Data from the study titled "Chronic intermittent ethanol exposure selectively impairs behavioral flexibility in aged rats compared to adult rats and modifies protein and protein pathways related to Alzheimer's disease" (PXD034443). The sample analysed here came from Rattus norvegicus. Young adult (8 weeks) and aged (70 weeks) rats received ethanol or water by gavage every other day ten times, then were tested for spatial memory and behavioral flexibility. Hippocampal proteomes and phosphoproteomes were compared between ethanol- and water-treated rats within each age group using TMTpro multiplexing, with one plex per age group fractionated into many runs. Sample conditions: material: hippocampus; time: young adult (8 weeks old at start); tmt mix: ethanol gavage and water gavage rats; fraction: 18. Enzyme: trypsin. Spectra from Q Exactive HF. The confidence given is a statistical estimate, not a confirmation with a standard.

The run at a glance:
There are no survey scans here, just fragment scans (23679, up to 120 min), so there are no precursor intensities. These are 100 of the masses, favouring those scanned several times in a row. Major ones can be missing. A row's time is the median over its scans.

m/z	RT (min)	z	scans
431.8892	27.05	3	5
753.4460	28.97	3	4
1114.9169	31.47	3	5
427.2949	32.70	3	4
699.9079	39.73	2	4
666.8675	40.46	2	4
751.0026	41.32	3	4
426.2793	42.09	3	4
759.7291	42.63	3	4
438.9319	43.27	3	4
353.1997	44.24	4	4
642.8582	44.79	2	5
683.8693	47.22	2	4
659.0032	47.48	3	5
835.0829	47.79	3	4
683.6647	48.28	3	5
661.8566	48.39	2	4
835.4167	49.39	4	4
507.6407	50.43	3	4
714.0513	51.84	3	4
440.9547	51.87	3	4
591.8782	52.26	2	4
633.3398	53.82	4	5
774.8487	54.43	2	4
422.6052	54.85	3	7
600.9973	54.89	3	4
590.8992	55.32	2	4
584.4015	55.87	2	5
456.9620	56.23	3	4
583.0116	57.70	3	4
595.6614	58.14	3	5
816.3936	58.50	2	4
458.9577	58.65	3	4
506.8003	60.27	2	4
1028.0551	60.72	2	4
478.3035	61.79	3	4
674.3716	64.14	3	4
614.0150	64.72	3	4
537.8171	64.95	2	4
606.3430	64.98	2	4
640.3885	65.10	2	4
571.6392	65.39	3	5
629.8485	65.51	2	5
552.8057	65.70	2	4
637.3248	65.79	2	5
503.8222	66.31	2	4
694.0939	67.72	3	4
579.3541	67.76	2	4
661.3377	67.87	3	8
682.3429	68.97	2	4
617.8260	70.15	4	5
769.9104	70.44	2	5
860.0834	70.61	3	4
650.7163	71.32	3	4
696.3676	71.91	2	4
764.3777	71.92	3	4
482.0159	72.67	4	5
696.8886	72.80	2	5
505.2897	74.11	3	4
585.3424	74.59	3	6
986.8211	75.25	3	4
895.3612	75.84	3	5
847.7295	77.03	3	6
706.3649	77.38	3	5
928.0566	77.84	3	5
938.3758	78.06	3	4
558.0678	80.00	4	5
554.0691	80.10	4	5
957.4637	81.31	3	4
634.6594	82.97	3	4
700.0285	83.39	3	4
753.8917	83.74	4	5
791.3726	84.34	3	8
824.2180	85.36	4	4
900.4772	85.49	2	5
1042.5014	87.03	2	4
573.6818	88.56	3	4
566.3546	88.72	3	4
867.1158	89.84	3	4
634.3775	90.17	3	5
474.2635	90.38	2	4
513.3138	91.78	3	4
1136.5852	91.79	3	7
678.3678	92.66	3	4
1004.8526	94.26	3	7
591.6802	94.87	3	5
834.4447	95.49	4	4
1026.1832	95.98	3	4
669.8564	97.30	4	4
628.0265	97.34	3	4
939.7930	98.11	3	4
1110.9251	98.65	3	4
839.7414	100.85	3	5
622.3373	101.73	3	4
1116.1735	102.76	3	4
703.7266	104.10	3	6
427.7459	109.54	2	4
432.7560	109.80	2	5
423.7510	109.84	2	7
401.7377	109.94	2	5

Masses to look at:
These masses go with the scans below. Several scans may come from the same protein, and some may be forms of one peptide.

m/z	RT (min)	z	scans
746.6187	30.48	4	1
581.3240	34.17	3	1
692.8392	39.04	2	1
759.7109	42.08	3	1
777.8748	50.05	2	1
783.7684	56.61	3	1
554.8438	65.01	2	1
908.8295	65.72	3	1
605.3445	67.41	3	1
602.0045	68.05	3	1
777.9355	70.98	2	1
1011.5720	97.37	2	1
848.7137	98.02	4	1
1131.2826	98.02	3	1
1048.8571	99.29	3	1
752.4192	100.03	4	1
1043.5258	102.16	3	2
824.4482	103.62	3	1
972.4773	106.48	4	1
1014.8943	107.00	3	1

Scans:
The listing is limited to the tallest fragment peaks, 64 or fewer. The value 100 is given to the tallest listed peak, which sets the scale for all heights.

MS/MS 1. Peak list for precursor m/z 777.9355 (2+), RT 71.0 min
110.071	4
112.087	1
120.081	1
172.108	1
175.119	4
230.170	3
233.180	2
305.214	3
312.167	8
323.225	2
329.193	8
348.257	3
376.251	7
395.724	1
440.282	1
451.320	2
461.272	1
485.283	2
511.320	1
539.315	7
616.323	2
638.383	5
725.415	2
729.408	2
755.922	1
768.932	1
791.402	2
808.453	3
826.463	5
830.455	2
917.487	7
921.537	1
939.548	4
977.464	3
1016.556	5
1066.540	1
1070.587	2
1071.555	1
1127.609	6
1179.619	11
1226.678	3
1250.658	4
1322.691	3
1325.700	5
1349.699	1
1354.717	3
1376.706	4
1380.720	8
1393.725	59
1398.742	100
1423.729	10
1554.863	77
Sequence: (+304.21)-AYVSTLMGVPGR (0.99)
Fragment assignments: 1554.863 -> precursor; 1179.619 -> y(11); 329.193 -> y(3); 312.167 -> y(3)-NH3; 917.487 -> y(9); 539.315 -> b(2); 376.251 -> b(1); 1127.609 -> b(8); 1016.556 -> y(10); 826.463 -> b(5); 638.383 -> b(3); 175.119 -> y(1); 939.548 -> b(6); 305.214 -> tag ion; 1226.678 -> b(9); 808.453 -> b(5)-H2O; 348.257 -> a(1); 485.283 -> y(5); 830.455 -> y(8); 1070.587 -> b(7); 616.323 -> y(6); 725.415 -> b(4); 729.408 -> y(7); 768.932 -> precursor-H2O 2+; 921.537 -> b(6)-H2O; 511.320 -> a(2); 112.087 -> immonium R-NH3

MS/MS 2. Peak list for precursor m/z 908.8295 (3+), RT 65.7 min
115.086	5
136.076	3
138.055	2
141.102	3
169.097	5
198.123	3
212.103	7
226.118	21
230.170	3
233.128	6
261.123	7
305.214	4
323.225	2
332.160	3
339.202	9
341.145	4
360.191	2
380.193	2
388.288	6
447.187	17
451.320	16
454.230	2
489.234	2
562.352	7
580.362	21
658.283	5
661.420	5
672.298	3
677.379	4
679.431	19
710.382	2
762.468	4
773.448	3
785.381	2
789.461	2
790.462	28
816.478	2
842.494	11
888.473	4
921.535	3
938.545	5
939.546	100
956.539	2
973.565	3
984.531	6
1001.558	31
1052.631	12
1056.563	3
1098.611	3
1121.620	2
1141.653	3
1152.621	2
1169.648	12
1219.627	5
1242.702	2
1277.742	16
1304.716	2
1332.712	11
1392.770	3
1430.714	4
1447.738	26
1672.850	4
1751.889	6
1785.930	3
Sequence: LDK(+304.21)EPNPAYDPQLPYVEK(+304.21) (0.99)
Fragment assignments: 939.546 -> y(5); 1001.558 -> b(6); 790.462 -> b(4); 1447.738 -> b(10); 580.362 -> y(2); 226.118 -> PQ internal; 679.431 -> y(3); 447.187 -> PAYD internal; 451.320 -> y(1); 1277.742 -> y(8); 1169.648 -> b(8); 1052.631 -> y(6); 1332.712 -> b(9); 842.494 -> y(4); 339.202 -> PQL internal; 212.103 -> PN internal; 261.123 -> PY internal; 562.352 -> y(2)-H2O; 233.128 -> PY-CO internal; 984.531 -> b(6)-NH3; 169.097 -> PA internal; 661.420 -> b(3); 658.283 -> PNPAYD internal; 677.379 -> DK(+304.21)E internal; 762.468 -> a(4); 341.145 -> EPN internal; 1672.850 -> b(12); 305.214 -> tag ion; 1430.714 -> b(10)-NH3; 773.448 -> K(+304.21)EPN internal; 136.076 -> immonium Y; 1098.611 -> b(7); 1141.653 -> a(8); 1392.770 -> y(9); 921.535 -> y(5)-H2O; 1785.930 -> b(13); 141.102 -> PA-CO internal; 973.565 -> a(6); 672.298 -> PAYDPQ internal; 198.123 -> PQ-CO internal; 332.160 -> PAY internal; 360.191 -> PYV internal; 1152.621 -> b(8)-NH3; 454.230 -> DPQL internal; 380.193 -> PNPA internal; 1304.716 -> a(9); 489.234 -> PYVE internal

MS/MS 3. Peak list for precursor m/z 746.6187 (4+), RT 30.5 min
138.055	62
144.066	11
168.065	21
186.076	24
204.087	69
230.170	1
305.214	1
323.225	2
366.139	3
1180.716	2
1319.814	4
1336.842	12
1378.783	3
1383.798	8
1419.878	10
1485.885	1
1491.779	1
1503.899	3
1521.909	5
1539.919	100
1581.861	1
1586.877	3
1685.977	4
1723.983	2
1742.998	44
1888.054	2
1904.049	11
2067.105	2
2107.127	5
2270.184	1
Sequence: none found

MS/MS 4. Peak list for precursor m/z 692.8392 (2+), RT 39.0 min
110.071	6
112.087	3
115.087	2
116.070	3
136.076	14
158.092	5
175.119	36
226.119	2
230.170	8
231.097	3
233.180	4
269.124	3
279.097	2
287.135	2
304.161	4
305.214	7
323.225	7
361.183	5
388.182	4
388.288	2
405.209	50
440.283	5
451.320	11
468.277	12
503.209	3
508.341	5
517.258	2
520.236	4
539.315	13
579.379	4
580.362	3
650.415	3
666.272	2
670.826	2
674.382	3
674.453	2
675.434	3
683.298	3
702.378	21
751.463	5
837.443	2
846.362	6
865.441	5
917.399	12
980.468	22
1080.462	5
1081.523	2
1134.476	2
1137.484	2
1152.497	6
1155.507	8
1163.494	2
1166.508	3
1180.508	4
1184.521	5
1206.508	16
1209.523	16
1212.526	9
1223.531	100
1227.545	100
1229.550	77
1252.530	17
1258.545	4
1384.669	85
Sequence: (+304.21)-YAYYDTER (0.99)
Fragment assignments: 1384.669 -> precursor; 405.209 -> y(3); 175.119 -> y(1); 980.468 -> b(5); 702.378 -> b(3); 136.076 -> immonium Y; 539.315 -> b(2); 917.399 -> y(7); 468.277 -> b(1); 305.214 -> tag ion; 846.362 -> y(6); 158.092 -> y(1)-NH3; 865.441 -> b(4); 440.283 -> a(1); 388.182 -> y(3)-NH3; 520.236 -> y(4); 304.161 -> y(2); 683.298 -> y(5); 674.382 -> a(3); 503.209 -> y(4)-NH3; 112.087 -> immonium R-NH3; 1081.523 -> b(6); 837.443 -> a(4); 287.135 -> y(2)-NH3; 666.272 -> y(5)-NH3

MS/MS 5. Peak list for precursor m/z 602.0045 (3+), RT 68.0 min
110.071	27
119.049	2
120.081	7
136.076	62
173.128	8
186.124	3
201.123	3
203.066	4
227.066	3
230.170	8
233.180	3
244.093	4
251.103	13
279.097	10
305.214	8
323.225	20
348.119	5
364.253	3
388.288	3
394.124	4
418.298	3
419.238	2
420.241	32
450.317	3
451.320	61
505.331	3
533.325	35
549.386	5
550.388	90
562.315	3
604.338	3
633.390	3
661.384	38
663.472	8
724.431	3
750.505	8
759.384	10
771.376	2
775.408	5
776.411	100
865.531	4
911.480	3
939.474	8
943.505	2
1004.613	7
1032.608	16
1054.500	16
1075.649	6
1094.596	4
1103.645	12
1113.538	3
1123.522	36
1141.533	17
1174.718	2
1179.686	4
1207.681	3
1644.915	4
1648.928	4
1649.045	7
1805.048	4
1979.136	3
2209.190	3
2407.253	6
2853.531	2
Sequence: (+304.21)-DIQDYDSIVK(+304.21) (0.99)
Fragment assignments: 776.411 -> b(4); 550.388 -> y(2); 136.076 -> immonium Y; 451.320 -> y(1); 661.384 -> b(3); 1123.522 -> b(7)-H2O; 533.325 -> b(2); 420.241 -> b(1); 1141.533 -> b(7); 1054.500 -> b(6); 251.103 -> DY-CO internal; 759.384 -> b(4)-NH3; 279.097 -> DY internal; 939.474 -> b(5); 750.505 -> y(4); 663.472 -> y(3); 173.128 -> SI-CO internal; 305.214 -> tag ion; 865.531 -> y(5); 244.093 -> QD internal; 394.124 -> DYD internal; 203.066 -> DS internal; 505.331 -> a(2); 633.390 -> a(3); 201.123 -> SI internal; 1113.538 -> a(7); 911.480 -> a(5)

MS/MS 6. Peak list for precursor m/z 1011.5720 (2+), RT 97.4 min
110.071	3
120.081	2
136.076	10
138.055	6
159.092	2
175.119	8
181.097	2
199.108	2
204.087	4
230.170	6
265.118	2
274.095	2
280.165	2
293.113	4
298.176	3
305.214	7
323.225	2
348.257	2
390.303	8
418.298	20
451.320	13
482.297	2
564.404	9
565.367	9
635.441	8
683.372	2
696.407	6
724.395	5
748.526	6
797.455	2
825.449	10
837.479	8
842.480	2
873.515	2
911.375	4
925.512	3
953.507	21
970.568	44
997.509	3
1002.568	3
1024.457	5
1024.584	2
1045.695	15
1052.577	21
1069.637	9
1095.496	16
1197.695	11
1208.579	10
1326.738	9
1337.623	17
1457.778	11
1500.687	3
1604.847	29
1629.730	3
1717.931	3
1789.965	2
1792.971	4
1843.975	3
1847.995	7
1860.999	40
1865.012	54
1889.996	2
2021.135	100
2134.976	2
Sequence: (+304.21)-IFMEQVPGGSLSALLR (0.99)
Fragment assignments: 970.568 -> y(10); 1604.847 -> y(15); 1052.577 -> b(6); 953.507 -> b(5); 418.298 -> b(1); 1197.695 -> y(12); 1457.778 -> y(14); 825.449 -> b(4); 1326.738 -> y(13); 1069.637 -> y(11); 565.367 -> b(2); 390.303 -> a(1); 175.119 -> y(1); 305.214 -> tag ion; 696.407 -> b(3); 1002.568 -> precursor-H2O 2+; 925.512 -> a(5); 120.081 -> immonium F; 873.515 -> y(9); 1024.584 -> a(6); 797.455 -> a(4)

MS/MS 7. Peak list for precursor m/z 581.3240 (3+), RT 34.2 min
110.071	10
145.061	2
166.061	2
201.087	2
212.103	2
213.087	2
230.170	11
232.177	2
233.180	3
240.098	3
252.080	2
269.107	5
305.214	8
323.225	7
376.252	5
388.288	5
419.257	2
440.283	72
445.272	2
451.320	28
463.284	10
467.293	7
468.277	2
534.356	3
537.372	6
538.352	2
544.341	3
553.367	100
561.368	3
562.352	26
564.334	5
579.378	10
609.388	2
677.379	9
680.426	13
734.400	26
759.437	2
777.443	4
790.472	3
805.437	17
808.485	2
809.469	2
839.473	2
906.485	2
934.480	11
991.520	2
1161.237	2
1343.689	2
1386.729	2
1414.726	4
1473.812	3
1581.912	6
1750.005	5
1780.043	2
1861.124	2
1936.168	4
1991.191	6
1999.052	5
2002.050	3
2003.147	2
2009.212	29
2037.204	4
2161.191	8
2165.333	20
Sequence: (+304.21)-ASVN(+0.98)GAEQTQK(+304.21) (0.99)
Fragment assignments: 451.320 -> y(1); 734.400 -> b(5); 562.352 -> b(3); 805.437 -> b(6); 680.426 -> y(3); 934.480 -> b(7); 579.378 -> y(2); 463.284 -> b(2); 677.379 -> b(4); 305.214 -> tag ion; 376.252 -> b(1); 777.443 -> a(6); 534.356 -> a(3); 561.368 -> y(2)-H2O; 790.472 -> y(4)-H2O; 544.341 -> b(3)-H2O; 445.272 -> b(2)-H2O; 906.485 -> a(7); 808.485 -> y(4)

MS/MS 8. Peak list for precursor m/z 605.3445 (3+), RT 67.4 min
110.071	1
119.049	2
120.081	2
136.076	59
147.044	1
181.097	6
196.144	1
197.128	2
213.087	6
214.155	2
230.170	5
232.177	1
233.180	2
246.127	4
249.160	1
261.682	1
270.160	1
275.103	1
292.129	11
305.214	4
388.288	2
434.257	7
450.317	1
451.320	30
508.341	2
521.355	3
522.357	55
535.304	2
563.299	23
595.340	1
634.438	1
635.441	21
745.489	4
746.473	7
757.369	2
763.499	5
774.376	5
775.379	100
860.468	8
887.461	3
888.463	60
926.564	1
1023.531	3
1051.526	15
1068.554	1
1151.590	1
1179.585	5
Sequence: (+304.21)-EEPDIYQIAK(+304.21) (0.99)
Fragment assignments: 775.379 -> b(4); 888.463 -> b(5); 136.076 -> immonium Y; 522.357 -> y(2); 451.320 -> y(1); 563.299 -> b(2); 635.441 -> y(3); 1051.526 -> b(6); 292.129 -> YQ internal; 860.468 -> a(5); 746.473 -> y(4)-NH3; 434.257 -> b(1); 213.087 -> PD internal; 1179.585 -> b(7); 763.499 -> y(4); 745.489 -> y(4)-H2O; 305.214 -> tag ion; 1023.531 -> a(6); 757.369 -> b(4)-H2O; 535.304 -> a(2); 926.564 -> y(5); 1151.590 -> a(7); 261.682 -> y(2) 2+

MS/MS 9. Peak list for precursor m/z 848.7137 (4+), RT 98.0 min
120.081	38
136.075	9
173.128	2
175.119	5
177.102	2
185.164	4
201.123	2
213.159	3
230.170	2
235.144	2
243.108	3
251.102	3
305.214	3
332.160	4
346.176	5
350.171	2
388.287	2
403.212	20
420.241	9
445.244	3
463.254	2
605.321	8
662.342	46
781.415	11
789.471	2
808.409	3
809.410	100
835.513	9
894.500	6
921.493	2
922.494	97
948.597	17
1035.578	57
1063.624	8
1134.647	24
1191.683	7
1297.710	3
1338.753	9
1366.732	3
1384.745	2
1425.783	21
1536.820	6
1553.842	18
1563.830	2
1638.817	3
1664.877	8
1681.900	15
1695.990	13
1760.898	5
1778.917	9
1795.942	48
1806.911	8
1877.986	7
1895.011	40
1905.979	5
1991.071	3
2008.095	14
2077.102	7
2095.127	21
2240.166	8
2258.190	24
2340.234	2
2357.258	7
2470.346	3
Sequence: (+304.21)-N(+0.98)GQGFILVYSLVNQQSFQDIK(+304.21)PMR (0.98)
Fragment assignments: 809.410 -> b(5); 922.494 -> b(6); 1035.578 -> b(7); 1795.942 -> y(12); 662.342 -> b(4); 1895.011 -> y(13); 120.081 -> immonium F; 1134.647 -> b(8); 2258.190 -> y(16); 1425.783 -> y(9); 2095.127 -> y(15); 403.212 -> y(3); 1553.842 -> y(10); 948.597 -> y(5); 1681.900 -> y(11); 2008.095 -> y(14); 781.415 -> a(5); 835.513 -> y(4); 136.075 -> immonium Y; 1338.753 -> y(8); 1778.917 -> y(12)-NH3; 420.241 -> b(1); 605.321 -> b(3); 2240.166 -> y(16)-H2O; 1063.624 -> y(6); 1664.877 -> y(11)-NH3; 1877.986 -> y(13)-NH3; 2357.258 -> y(17); 1191.683 -> y(7); 2077.102 -> y(15)-H2O; 894.500 -> a(6); 1536.820 -> y(10)-NH3; 175.119 -> y(1); 185.164 -> LV-CO internal; 332.160 -> VYS-H2O internal; 1366.732 -> b(10)-H2O; 213.159 -> LV internal; 1991.071 -> y(14)-NH3; 251.102 -> YS internal; 1297.710 -> b(9); 2470.346 -> y(18); 243.108 -> NQ internal; 305.214 -> tag ion; 2340.234 -> y(17)-NH3; 173.128 -> SL-CO internal; 463.254 -> LVYS internal; 201.123 -> SL internal; 350.171 -> VYS internal; 1384.745 -> b(10)

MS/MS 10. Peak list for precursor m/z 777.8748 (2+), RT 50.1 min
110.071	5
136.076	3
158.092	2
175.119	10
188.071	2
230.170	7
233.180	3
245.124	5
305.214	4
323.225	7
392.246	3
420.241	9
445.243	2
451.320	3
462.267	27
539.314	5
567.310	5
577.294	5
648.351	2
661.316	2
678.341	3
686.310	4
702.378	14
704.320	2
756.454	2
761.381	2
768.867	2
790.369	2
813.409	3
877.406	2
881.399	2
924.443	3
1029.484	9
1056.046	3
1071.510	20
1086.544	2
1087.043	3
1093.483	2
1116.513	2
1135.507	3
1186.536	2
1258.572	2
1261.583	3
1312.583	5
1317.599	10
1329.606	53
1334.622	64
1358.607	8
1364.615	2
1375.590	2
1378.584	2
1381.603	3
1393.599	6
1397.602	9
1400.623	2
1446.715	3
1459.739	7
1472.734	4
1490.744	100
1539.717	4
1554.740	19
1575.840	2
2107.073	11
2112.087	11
Sequence: (+304.21)-DFYM(+15.99)TDSISR (0.99)
Fragment assignments: 462.267 -> y(4); 1071.510 -> y(9)-CH4SO; 1554.740 -> precursor; 702.378 -> a(3); 175.119 -> y(1); 1029.484 -> b(6)-CH4SO; 420.241 -> b(1); 577.294 -> y(5); 245.124 -> y(2)-NH3; 567.310 -> b(2); 539.314 -> a(2); 305.214 -> tag ion; 1135.507 -> y(9); 136.076 -> immonium Y; 678.341 -> y(6); 813.409 -> b(4)-CH4SO; 392.246 -> a(1); 924.443 -> y(8)-CH4SO; 1116.513 -> b(7)-CH4SO; 1093.483 -> b(6); 768.867 -> precursor-H2O 2+; 158.092 -> y(1)-NH3; 661.316 -> y(6)-NH3; 761.381 -> y(7)-CH4SO; 445.243 -> y(4)-NH3; 877.406 -> b(4)

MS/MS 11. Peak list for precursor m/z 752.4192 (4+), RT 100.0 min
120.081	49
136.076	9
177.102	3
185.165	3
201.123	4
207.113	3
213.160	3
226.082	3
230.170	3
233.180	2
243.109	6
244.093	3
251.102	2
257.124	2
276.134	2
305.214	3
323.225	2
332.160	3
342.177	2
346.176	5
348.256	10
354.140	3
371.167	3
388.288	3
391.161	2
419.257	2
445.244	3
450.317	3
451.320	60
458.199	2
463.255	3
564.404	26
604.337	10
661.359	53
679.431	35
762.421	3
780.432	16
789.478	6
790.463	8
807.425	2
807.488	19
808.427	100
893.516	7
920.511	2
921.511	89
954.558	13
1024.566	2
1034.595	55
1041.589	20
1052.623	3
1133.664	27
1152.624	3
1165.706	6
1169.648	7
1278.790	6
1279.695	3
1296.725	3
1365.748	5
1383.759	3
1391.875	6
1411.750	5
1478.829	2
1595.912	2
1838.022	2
Sequence: (+304.21)-NGQGFILVYSLVNQQSFQDIK(+304.21) (0.99)
Fragment assignments: 808.427 -> b(5); 921.511 -> b(6); 451.320 -> y(1); 1034.595 -> b(7); 661.359 -> b(4); 120.081 -> immonium F; 679.431 -> y(3); 1133.664 -> b(8); 564.404 -> y(2); 1041.589 -> y(6); 807.488 -> y(4); 780.432 -> a(5); 954.558 -> y(5); 604.337 -> b(3); 136.076 -> immonium Y; 790.463 -> y(4)-NH3; 893.516 -> a(6); 1169.648 -> y(7); 243.109 -> NQ internal; 789.478 -> y(4)-H2O; 1365.748 -> b(10)-H2O; 1411.750 -> y(9); 201.123 -> SL internal; 1152.624 -> y(7)-NH3; 185.165 -> LV-CO internal; 244.093 -> QD internal; 371.167 -> NQQ internal; 1383.759 -> b(10); 1296.725 -> b(9); 305.214 -> tag ion; 213.160 -> LV internal; 463.255 -> LVYS internal; 1279.695 -> b(9)-NH3; 251.102 -> YS internal; 391.161 -> FQD internal; 1838.022 -> b(14); 276.134 -> FQ internal; 419.257 -> b(1); 1478.829 -> b(11)-H2O; 342.177 -> VNQ internal; 1024.566 -> y(6)-NH3; 257.124 -> QQ internal; 458.199 -> NQQS internal; 1595.912 -> b(12)

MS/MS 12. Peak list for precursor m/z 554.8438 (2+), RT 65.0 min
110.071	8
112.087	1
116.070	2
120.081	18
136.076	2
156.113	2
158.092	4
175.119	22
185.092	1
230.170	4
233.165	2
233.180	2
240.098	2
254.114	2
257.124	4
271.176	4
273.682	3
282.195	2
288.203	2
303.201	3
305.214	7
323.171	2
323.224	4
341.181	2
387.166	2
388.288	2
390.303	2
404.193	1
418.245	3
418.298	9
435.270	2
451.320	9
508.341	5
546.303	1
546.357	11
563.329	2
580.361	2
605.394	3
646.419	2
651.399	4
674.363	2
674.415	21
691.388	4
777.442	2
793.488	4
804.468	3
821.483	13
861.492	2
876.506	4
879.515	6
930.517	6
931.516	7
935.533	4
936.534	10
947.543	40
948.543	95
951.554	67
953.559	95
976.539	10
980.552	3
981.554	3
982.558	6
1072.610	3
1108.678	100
Sequence: unidentified

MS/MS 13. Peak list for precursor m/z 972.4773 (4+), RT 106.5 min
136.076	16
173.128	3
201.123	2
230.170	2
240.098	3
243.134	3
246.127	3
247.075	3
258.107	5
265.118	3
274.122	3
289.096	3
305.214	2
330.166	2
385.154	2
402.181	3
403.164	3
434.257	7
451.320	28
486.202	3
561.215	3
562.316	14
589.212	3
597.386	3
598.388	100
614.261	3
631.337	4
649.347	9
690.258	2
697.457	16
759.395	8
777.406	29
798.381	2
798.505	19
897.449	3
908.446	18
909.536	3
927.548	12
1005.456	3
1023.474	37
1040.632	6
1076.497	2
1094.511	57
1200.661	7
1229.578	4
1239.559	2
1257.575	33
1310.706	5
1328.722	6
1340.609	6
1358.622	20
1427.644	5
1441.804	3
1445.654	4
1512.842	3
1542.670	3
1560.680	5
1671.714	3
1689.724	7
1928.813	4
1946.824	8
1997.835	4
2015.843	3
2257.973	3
Sequence: (+304.21)-EQSQMDAYTSDEQESLEVAIQC(+57.02)LETVFK(+304.21) (0.99)
Fragment assignments: 598.388 -> y(2); 1094.511 -> b(7); 1023.474 -> b(6); 1257.575 -> b(8); 777.406 -> b(4); 451.320 -> y(1); 1358.622 -> b(9); 798.505 -> y(4); 908.446 -> b(5); 697.457 -> y(3); 136.076 -> immonium Y; 562.316 -> b(2); 927.548 -> y(5); 649.347 -> b(3); 759.395 -> b(4)-H2O; 1946.824 -> b(14); 434.257 -> b(1); 1200.661 -> y(7); 1689.724 -> b(12); 1340.609 -> b(9)-H2O; 1328.722 -> y(8); 1040.632 -> y(6); 1427.644 -> b(10)-H2O; 258.107 -> EQ internal; 1560.680 -> b(11); 1310.706 -> y(8)-H2O; 1928.813 -> b(14)-H2O; 631.337 -> b(3)-H2O; 1229.578 -> a(8); 1445.654 -> b(10); 402.181 -> IQC(+57.02) internal; 1005.456 -> b(6)-H2O; 403.164 -> C(+57.02)LE internal; 909.536 -> y(5)-H2O; 243.134 -> LE internal; 274.122 -> C(+57.02)L internal; 173.128 -> SL-CO internal; 289.096 -> QC(+57.02) internal; 246.127 -> C(+57.02)L-CO internal; 2257.973 -> b(17)-H2O; 1512.842 -> y(10); 2015.843 -> b(15)-H2O; 1542.670 -> b(11)-H2O; 1671.714 -> b(12)-H2O; 240.098 -> EQ-H2O internal; 265.118 -> YT internal; 1441.804 -> y(9); 247.075 -> MD internal; 385.154 -> C(+57.02)LE-H2O internal; 1239.559 -> b(8)-H2O; 305.214 -> tag ion; 201.123 -> SL internal; 330.166 -> ESL internal; 1076.497 -> b(7)-H2O

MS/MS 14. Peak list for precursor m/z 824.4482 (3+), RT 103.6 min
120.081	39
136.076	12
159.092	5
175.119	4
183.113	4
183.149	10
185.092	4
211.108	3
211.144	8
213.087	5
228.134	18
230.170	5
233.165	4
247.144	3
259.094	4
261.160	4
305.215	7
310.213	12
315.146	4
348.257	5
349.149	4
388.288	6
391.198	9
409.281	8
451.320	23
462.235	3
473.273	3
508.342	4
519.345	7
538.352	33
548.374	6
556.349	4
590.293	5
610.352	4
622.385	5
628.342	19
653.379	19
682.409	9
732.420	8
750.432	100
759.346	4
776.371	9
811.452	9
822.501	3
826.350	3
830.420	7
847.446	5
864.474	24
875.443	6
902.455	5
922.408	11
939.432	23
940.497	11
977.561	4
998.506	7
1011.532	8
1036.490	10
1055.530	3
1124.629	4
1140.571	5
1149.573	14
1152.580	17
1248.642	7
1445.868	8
Sequence: LNYAQWYPIVVFLNPDSK(+304.21) (0.99)
Fragment assignments: 750.432 -> y(4); 120.081 -> immonium F; 538.352 -> y(2); 864.474 -> y(5); 451.320 -> y(1); 939.432 -> b(7); 653.379 -> y(3); 228.134 -> b(2); 1149.573 -> b(9); 136.076 -> immonium Y; 310.213 -> PIV internal; 922.408 -> b(7)-NH3; 183.149 -> PI-CO internal; 1036.490 -> b(8); 776.371 -> b(6); 391.198 -> b(3); 211.144 -> PI internal; 409.281 -> PIVV internal; 732.420 -> y(4)-H2O; 1248.642 -> b(10); 305.215 -> tag ion; 847.446 -> y(5)-NH3; 159.092 -> immonium W; 213.087 -> PD internal; 590.293 -> b(5); 977.561 -> y(6); 349.149 -> NYA internal; 233.165 -> FL-CO internal; 261.160 -> FL internal; 185.092 -> PD-CO internal; 759.346 -> b(6)-NH3; 1124.629 -> y(7); 556.349 -> PIVVF internal; 315.146 -> QW internal; 473.273 -> YPIV internal; 247.144 -> VF internal; 211.108 -> b(2)-NH3; 462.235 -> b(4)

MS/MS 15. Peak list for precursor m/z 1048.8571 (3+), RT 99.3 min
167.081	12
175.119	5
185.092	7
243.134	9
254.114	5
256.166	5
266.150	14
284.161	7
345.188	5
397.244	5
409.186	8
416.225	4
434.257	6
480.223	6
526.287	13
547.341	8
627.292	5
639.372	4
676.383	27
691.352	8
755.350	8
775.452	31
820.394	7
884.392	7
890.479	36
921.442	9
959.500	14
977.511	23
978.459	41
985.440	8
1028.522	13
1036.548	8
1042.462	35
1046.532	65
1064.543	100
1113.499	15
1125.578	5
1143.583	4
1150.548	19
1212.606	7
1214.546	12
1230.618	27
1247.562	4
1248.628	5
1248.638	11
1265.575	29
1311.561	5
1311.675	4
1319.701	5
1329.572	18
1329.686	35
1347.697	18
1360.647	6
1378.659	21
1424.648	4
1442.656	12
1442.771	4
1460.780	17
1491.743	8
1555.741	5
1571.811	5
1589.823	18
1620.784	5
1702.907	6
Sequence: (+304.21)-EIEVDSSPSVLEILDTAGTEQFASM(+15.99)R (0.99)
Fragment assignments: 1064.543 -> b(7); 1046.532 -> b(7)-H2O; 978.459 -> y(9)-CH4SO; 890.479 -> b(5); 1329.686 -> b(10)-H2O; 1042.462 -> y(9); 775.452 -> b(4); 1265.575 -> y(12)-CH4SO; 676.383 -> b(3); 1230.618 -> b(9)-H2O; 977.511 -> b(6); 1378.659 -> y(13)-CH4SO; 1150.548 -> y(11)-CH4SO; 1329.572 -> y(12); 1347.697 -> b(10); 1589.823 -> b(12); 1460.780 -> b(11); 1113.499 -> y(10); 266.150 -> PSV-H2O internal; 959.500 -> b(6)-H2O; 526.287 -> PSVLE internal; 1442.656 -> y(13); 1214.546 -> y(11); 167.081 -> SP-H2O internal; 243.134 -> IE internal; 921.442 -> y(8)-CH4SO; 409.186 -> y(3); 691.352 -> y(6)-CH4SO; 547.341 -> b(2); 1491.743 -> y(14)-CH4SO; 755.350 -> y(6); 985.440 -> y(8); 1036.548 -> a(7); 284.161 -> PSV internal; 820.394 -> y(7)-CH4SO; 884.392 -> y(7); 185.092 -> SP internal; 480.223 -> y(4); 1702.907 -> b(13); 434.257 -> b(1); 1571.811 -> b(12)-H2O; 1620.784 -> y(15)-CH4SO; 397.244 -> PSVL internal; 1311.561 -> y(12)-H2O; 175.119 -> y(1); 345.188 -> y(3)-CH4SO; 1555.741 -> y(14); 627.292 -> y(5); 1319.701 -> a(10); 1248.628 -> b(9); 1143.583 -> b(8)-H2O; 416.225 -> y(4)-CH4SO; 1442.771 -> b(11)-H2O; 639.372 -> PSVLEI internal; 1424.648 -> y(13)-H2O

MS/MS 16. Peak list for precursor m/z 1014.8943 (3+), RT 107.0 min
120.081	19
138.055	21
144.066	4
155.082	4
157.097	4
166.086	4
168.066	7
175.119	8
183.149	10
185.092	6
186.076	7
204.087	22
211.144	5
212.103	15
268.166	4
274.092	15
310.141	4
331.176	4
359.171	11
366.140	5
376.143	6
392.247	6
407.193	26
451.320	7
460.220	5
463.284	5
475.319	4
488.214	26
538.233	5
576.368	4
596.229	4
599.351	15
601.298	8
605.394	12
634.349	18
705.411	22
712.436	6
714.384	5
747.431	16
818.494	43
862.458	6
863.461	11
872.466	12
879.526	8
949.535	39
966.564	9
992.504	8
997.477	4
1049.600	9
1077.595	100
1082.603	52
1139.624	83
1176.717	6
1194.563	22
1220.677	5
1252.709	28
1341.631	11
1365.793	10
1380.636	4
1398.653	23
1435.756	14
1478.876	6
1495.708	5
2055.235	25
Sequence: (+304.21)-GLTELMQPNFELLLGPIC(+57.02)LPLVDR (0.99)
Fragment assignments: 1077.595 -> b(7); 1139.624 -> y(10); 1082.603 -> y(9); 818.494 -> b(5); 949.535 -> b(6); 1252.709 -> y(11); 488.214 -> PNFE internal; 705.411 -> b(4); 120.081 -> immonium F; 212.103 -> PN internal; 599.351 -> y(5); 1435.756 -> b(10); 872.466 -> y(7); 359.171 -> PNF internal; 1365.793 -> y(12); 183.149 -> PI-CO internal; 1049.600 -> a(7); 601.298 -> PNFEL internal; 175.119 -> y(1); 1478.876 -> y(13); 712.436 -> y(6); 211.144 -> PI internal; 714.384 -> PNFELL internal; 268.166 -> LGP internal; 155.082 -> GP internal; 475.319 -> b(2); 576.368 -> b(3)

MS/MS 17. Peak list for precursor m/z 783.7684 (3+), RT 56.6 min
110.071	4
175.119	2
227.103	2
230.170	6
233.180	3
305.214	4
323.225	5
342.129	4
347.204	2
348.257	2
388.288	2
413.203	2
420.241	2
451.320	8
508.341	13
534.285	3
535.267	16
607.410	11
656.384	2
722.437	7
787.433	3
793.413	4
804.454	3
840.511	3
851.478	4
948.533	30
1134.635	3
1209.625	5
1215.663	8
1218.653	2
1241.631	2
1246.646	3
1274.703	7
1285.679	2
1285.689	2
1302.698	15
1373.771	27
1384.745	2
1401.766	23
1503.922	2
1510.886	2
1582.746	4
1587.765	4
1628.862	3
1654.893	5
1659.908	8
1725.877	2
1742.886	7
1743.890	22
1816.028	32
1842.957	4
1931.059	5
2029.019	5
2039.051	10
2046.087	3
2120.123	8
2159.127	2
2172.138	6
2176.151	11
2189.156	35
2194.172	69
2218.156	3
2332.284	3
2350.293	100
Sequence: (+304.21)-N(+0.98)DIRPLSNSVPEDVGK(+304.21) (0.99)
Fragment assignments: 948.533 -> y(6); 1373.771 -> a(10); 1401.766 -> b(10); 535.267 -> b(2); 1302.698 -> b(9); 508.341 -> y(2); 607.410 -> y(3); 451.320 -> y(1); 1215.663 -> b(8); 1742.886 -> b(13); 722.437 -> y(4); 1274.703 -> a(9); 342.129 -> PED internal; 851.478 -> y(5); 305.214 -> tag ion; 787.433 -> b(4)-NH3; 804.454 -> b(4); 1134.635 -> y(8); 420.241 -> b(1); 1384.745 -> b(10)-NH3; 1285.679 -> b(9)-NH3; 413.203 -> SVPE internal

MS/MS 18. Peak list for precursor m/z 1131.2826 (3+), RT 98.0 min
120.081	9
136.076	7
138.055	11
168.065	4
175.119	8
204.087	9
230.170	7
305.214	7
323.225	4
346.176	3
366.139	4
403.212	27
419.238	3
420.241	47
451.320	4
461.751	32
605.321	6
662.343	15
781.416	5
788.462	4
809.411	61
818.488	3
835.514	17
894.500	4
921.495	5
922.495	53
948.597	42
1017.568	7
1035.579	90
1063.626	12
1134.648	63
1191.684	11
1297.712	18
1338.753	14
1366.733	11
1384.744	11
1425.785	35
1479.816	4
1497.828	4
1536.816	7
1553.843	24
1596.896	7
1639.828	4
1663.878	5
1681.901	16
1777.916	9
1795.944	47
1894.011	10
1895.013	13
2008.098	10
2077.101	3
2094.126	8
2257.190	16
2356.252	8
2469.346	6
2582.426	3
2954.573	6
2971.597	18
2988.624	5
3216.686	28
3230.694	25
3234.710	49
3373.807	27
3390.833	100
Same neutral mass as scan 9, at another charge and at about the same time. The peaks in common include scan 9's y(7), y(8), y(9), y(10), y(11), y(12), y(13) and y(14).
Sequence: (+304.21)-N(+0.98)GQGFILVYSLVNQQSFQDIK(+304.21)PMR (0.99)
Fragment assignments: 1035.579 -> b(7); 1134.648 -> b(8); 809.411 -> b(5); 922.495 -> b(6); 1795.944 -> y(12); 420.241 -> b(1); 948.597 -> y(5); 1425.785 -> y(9); 403.212 -> y(3); 1553.843 -> y(10); 2971.597 -> b(21)-H2O; 1297.712 -> b(9); 835.514 -> y(4); 1681.901 -> y(11); 662.343 -> b(4); 1338.753 -> y(8); 1895.013 -> y(13); 1063.626 -> y(6); 1384.744 -> b(10); 1366.733 -> b(10)-H2O; 1191.684 -> y(7); 2008.098 -> y(14); 120.081 -> immonium F; 175.119 -> y(1); 1017.568 -> b(7)-H2O; 305.214 -> tag ion; 1536.816 -> y(10)-NH3; 1596.896 -> b(12); 136.076 -> immonium Y; 2954.573 -> y(23)-H2O; 605.321 -> b(3); 1663.878 -> y(11)-H2O; 781.416 -> a(5); 1479.816 -> b(11)-H2O; 1497.828 -> b(11); 894.500 -> a(6); 818.488 -> y(4)-NH3; 2077.101 -> y(15)-H2O

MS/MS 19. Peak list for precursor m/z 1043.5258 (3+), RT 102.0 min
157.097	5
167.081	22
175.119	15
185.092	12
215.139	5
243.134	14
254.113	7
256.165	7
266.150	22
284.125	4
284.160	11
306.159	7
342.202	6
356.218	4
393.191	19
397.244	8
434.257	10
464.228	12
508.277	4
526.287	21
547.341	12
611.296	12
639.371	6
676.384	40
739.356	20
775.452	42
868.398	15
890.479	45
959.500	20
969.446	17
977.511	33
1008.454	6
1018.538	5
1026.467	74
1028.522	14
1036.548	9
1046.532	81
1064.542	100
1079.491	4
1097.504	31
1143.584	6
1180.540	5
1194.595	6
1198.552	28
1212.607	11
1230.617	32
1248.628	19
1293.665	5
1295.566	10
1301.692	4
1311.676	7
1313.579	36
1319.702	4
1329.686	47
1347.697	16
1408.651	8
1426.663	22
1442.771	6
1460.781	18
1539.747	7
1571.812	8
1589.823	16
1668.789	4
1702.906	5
Compared with scan 15, the neutral mass is about 15.99 Da lighter. Recurring here: scan 15's b(6), b(7), b(9), b(10), b(11), b(12), b(13) and y(1). Moved by the same mass: scan 15's y(3) to 393.191, y(4) to 464.228, y(5) to 611.296, y(6) to 739.356, y(7) to 868.398.
Sequence: (+304.21)-EIEVDSSPSVLEILDTAGTEQFASMR (0.99)
Fragment assignments: 1064.542 -> b(7); 1046.532 -> b(7)-H2O; 1026.467 -> y(9); 1329.686 -> b(10)-H2O; 890.479 -> b(5); 775.452 -> b(4); 676.384 -> b(3); 1313.579 -> y(12); 977.511 -> b(6); 1230.617 -> b(9)-H2O; 1097.504 -> y(10); 1198.552 -> y(11); 266.150 -> PSV-H2O internal; 1426.663 -> y(13); 167.081 -> SP-H2O internal; 526.287 -> PSVLE internal; 739.356 -> y(6); 959.500 -> b(6)-H2O; 393.191 -> y(3); 1248.628 -> b(9); 1460.781 -> b(11); 969.446 -> y(8); 1589.823 -> b(12); 1347.697 -> b(10); 868.398 -> y(7); 175.119 -> y(1); 243.134 -> IE internal; 464.228 -> y(4); 547.341 -> b(2); 611.296 -> y(5); 185.092 -> SP internal; 284.160 -> PSV internal; 1295.566 -> y(12)-H2O; 434.257 -> b(1); 1036.548 -> a(7); 397.244 -> PSVL internal; 1571.812 -> b(12)-H2O; 1408.651 -> y(13)-H2O; 1539.747 -> y(14); 306.159 -> y(2); 1442.771 -> b(11)-H2O; 1143.584 -> b(8)-H2O; 1008.454 -> y(9)-H2O; 639.371 -> PSVLEI internal; 342.202 -> IEV internal; 157.097 -> SP-CO internal; 1180.540 -> y(11)-H2O; 1702.906 -> b(13); 215.139 -> IE-CO internal; 356.218 -> LEI internal; 1668.789 -> y(15); 1319.702 -> a(10); 1079.491 -> y(10)-H2O

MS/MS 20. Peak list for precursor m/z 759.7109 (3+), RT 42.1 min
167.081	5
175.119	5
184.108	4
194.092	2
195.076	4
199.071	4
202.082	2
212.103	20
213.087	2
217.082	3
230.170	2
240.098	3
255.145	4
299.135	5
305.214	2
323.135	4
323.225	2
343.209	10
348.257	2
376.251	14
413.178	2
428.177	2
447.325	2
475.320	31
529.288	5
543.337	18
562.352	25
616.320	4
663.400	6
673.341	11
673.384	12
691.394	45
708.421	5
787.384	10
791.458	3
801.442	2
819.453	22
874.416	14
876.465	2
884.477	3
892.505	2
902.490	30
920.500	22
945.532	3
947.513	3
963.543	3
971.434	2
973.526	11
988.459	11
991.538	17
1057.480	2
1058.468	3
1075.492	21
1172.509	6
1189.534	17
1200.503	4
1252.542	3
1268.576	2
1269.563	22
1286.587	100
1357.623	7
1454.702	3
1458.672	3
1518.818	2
Sequence: (+304.21)-AVSEQTAPNSNSNGSWAPR (0.99)
Fragment assignments: 1286.587 -> y(12); 691.394 -> b(4); 475.320 -> b(2); 902.490 -> b(6)-H2O; 562.352 -> b(3); 819.453 -> b(5); 1269.563 -> y(12)-NH3; 920.500 -> b(6); 1075.492 -> y(10); 212.103 -> PN internal; 991.538 -> b(7); 1189.534 -> y(11); 376.251 -> b(1); 874.416 -> y(8); 673.384 -> b(4)-H2O; 988.459 -> y(9); 973.526 -> b(7)-H2O; 673.341 -> y(6); 787.384 -> y(7); 343.209 -> y(3); 1357.623 -> y(13); 1172.509 -> y(11)-NH3; 663.400 -> a(4); 529.288 -> y(4); 175.119 -> y(1); 299.135 -> PNS internal; 255.145 -> y(2)-NH3; 199.071 -> SE-H2O internal; 616.320 -> y(5); 184.108 -> PN-CO internal; 791.458 -> a(5); 1058.468 -> y(10)-NH3; 217.082 -> SE internal; 1458.672 -> y(14); 963.543 -> a(7); 892.505 -> a(6); 1268.576 -> y(12)-H2O; 971.434 -> y(9)-NH3; 801.442 -> b(5)-H2O; 348.257 -> a(1); 305.214 -> tag ion; 413.178 -> PNSN internal; 447.325 -> a(2); 1057.480 -> y(10)-H2O; 202.082 -> NS internal

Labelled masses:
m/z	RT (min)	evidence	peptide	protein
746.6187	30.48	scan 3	unknown	-
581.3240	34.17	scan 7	(+304.21)-ASVN(+0.98)GAEQTQK(+304.21)	Tjp1
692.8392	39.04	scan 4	(+304.21)-YAYYDTER	Eif3f
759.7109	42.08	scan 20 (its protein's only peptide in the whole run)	(+304.21)-AVSEQTAPNSNSNGSWAPR	Lmf2 (rests on one peptide)
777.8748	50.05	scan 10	(+304.21)-DFYM(+15.99)TDSISR	Ndufs1
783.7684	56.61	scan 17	(+304.21)-N(+0.98)DIRPLSNSVPEDVGK(+304.21)	Sgtb
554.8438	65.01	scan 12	unknown	-
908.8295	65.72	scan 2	LDK(+304.21)EPNPAYDPQLPYVEK(+304.21)	Tjp1
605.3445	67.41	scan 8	(+304.21)-EEPDIYQIAK(+304.21)	Tjp1
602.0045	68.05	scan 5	(+304.21)-DIQDYDSIVK(+304.21)	Map3k5
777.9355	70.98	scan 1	(+304.21)-AYVSTLMGVPGR	Eif3f
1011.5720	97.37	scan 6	(+304.21)-IFMEQVPGGSLSALLR	Map3k5
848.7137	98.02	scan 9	(+304.21)-N(+0.98)GQGFILVYSLVNQQSFQDIK(+304.21)PMR	Rap2b
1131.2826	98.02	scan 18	(+304.21)-N(+0.98)GQGFILVYSLVNQQSFQDIK(+304.21)PMR	Rap2b
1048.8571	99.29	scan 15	(+304.21)-EIEVDSSPSVLEILDTAGTEQFASM(+15.99)R	Rap2b
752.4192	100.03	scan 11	(+304.21)-NGQGFILVYSLVNQQSFQDIK(+304.21)	Rap2b
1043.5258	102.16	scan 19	(+304.21)-EIEVDSSPSVLEILDTAGTEQFASMR	Rap2b
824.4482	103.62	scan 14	LNYAQWYPIVVFLNPDSK(+304.21)	Tjp1
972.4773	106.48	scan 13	(+304.21)-EQSQMDAYTSDEQESLEVAIQC(+57.02)LETVFK(+304.21)	Sgtb
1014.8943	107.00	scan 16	(+304.21)-GLTELMQPNFELLLGPIC(+57.02)LPLVDR	Map3k5

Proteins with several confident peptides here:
- Scans 1 and 4: 2 peptides of Eukaryotic translation initiation factor 3 subunit F (Eif3f, D4AC36). These scans cover residues 219-230 and 243-250 of its 361 residues.
- Scans 2, 7, 8 and 14: 4 peptides of Tight junction protein ZO-1 (Tjp1, A0A0G2K2P5). These scans cover residues 664-673, 716-733, 1031-1048 and 1505-1515 of its 1765 residues.
- Scans 5, 6 and 16: 3 peptides of mitogen-activated protein kinase kinase kinase (Map3k5, A0A8I6AEL0). These scans cover residues 240-263, 330-339 and 759-774 of its 1381 residues.
- Scans 9, 11, 15, 18 and 19: 3 peptides of Ras-related protein Rap-2b (Rap2b, P61227). These scans cover residues 43-68 and 74-97 of its 183 residues.
- Scans 13 and 17: 2 peptides of Small glutamine-rich tetratricopeptide repeat-containing protein beta (Sgtb, Q80W98). These scans cover residues 17-44 and 69-84 of its 304 residues.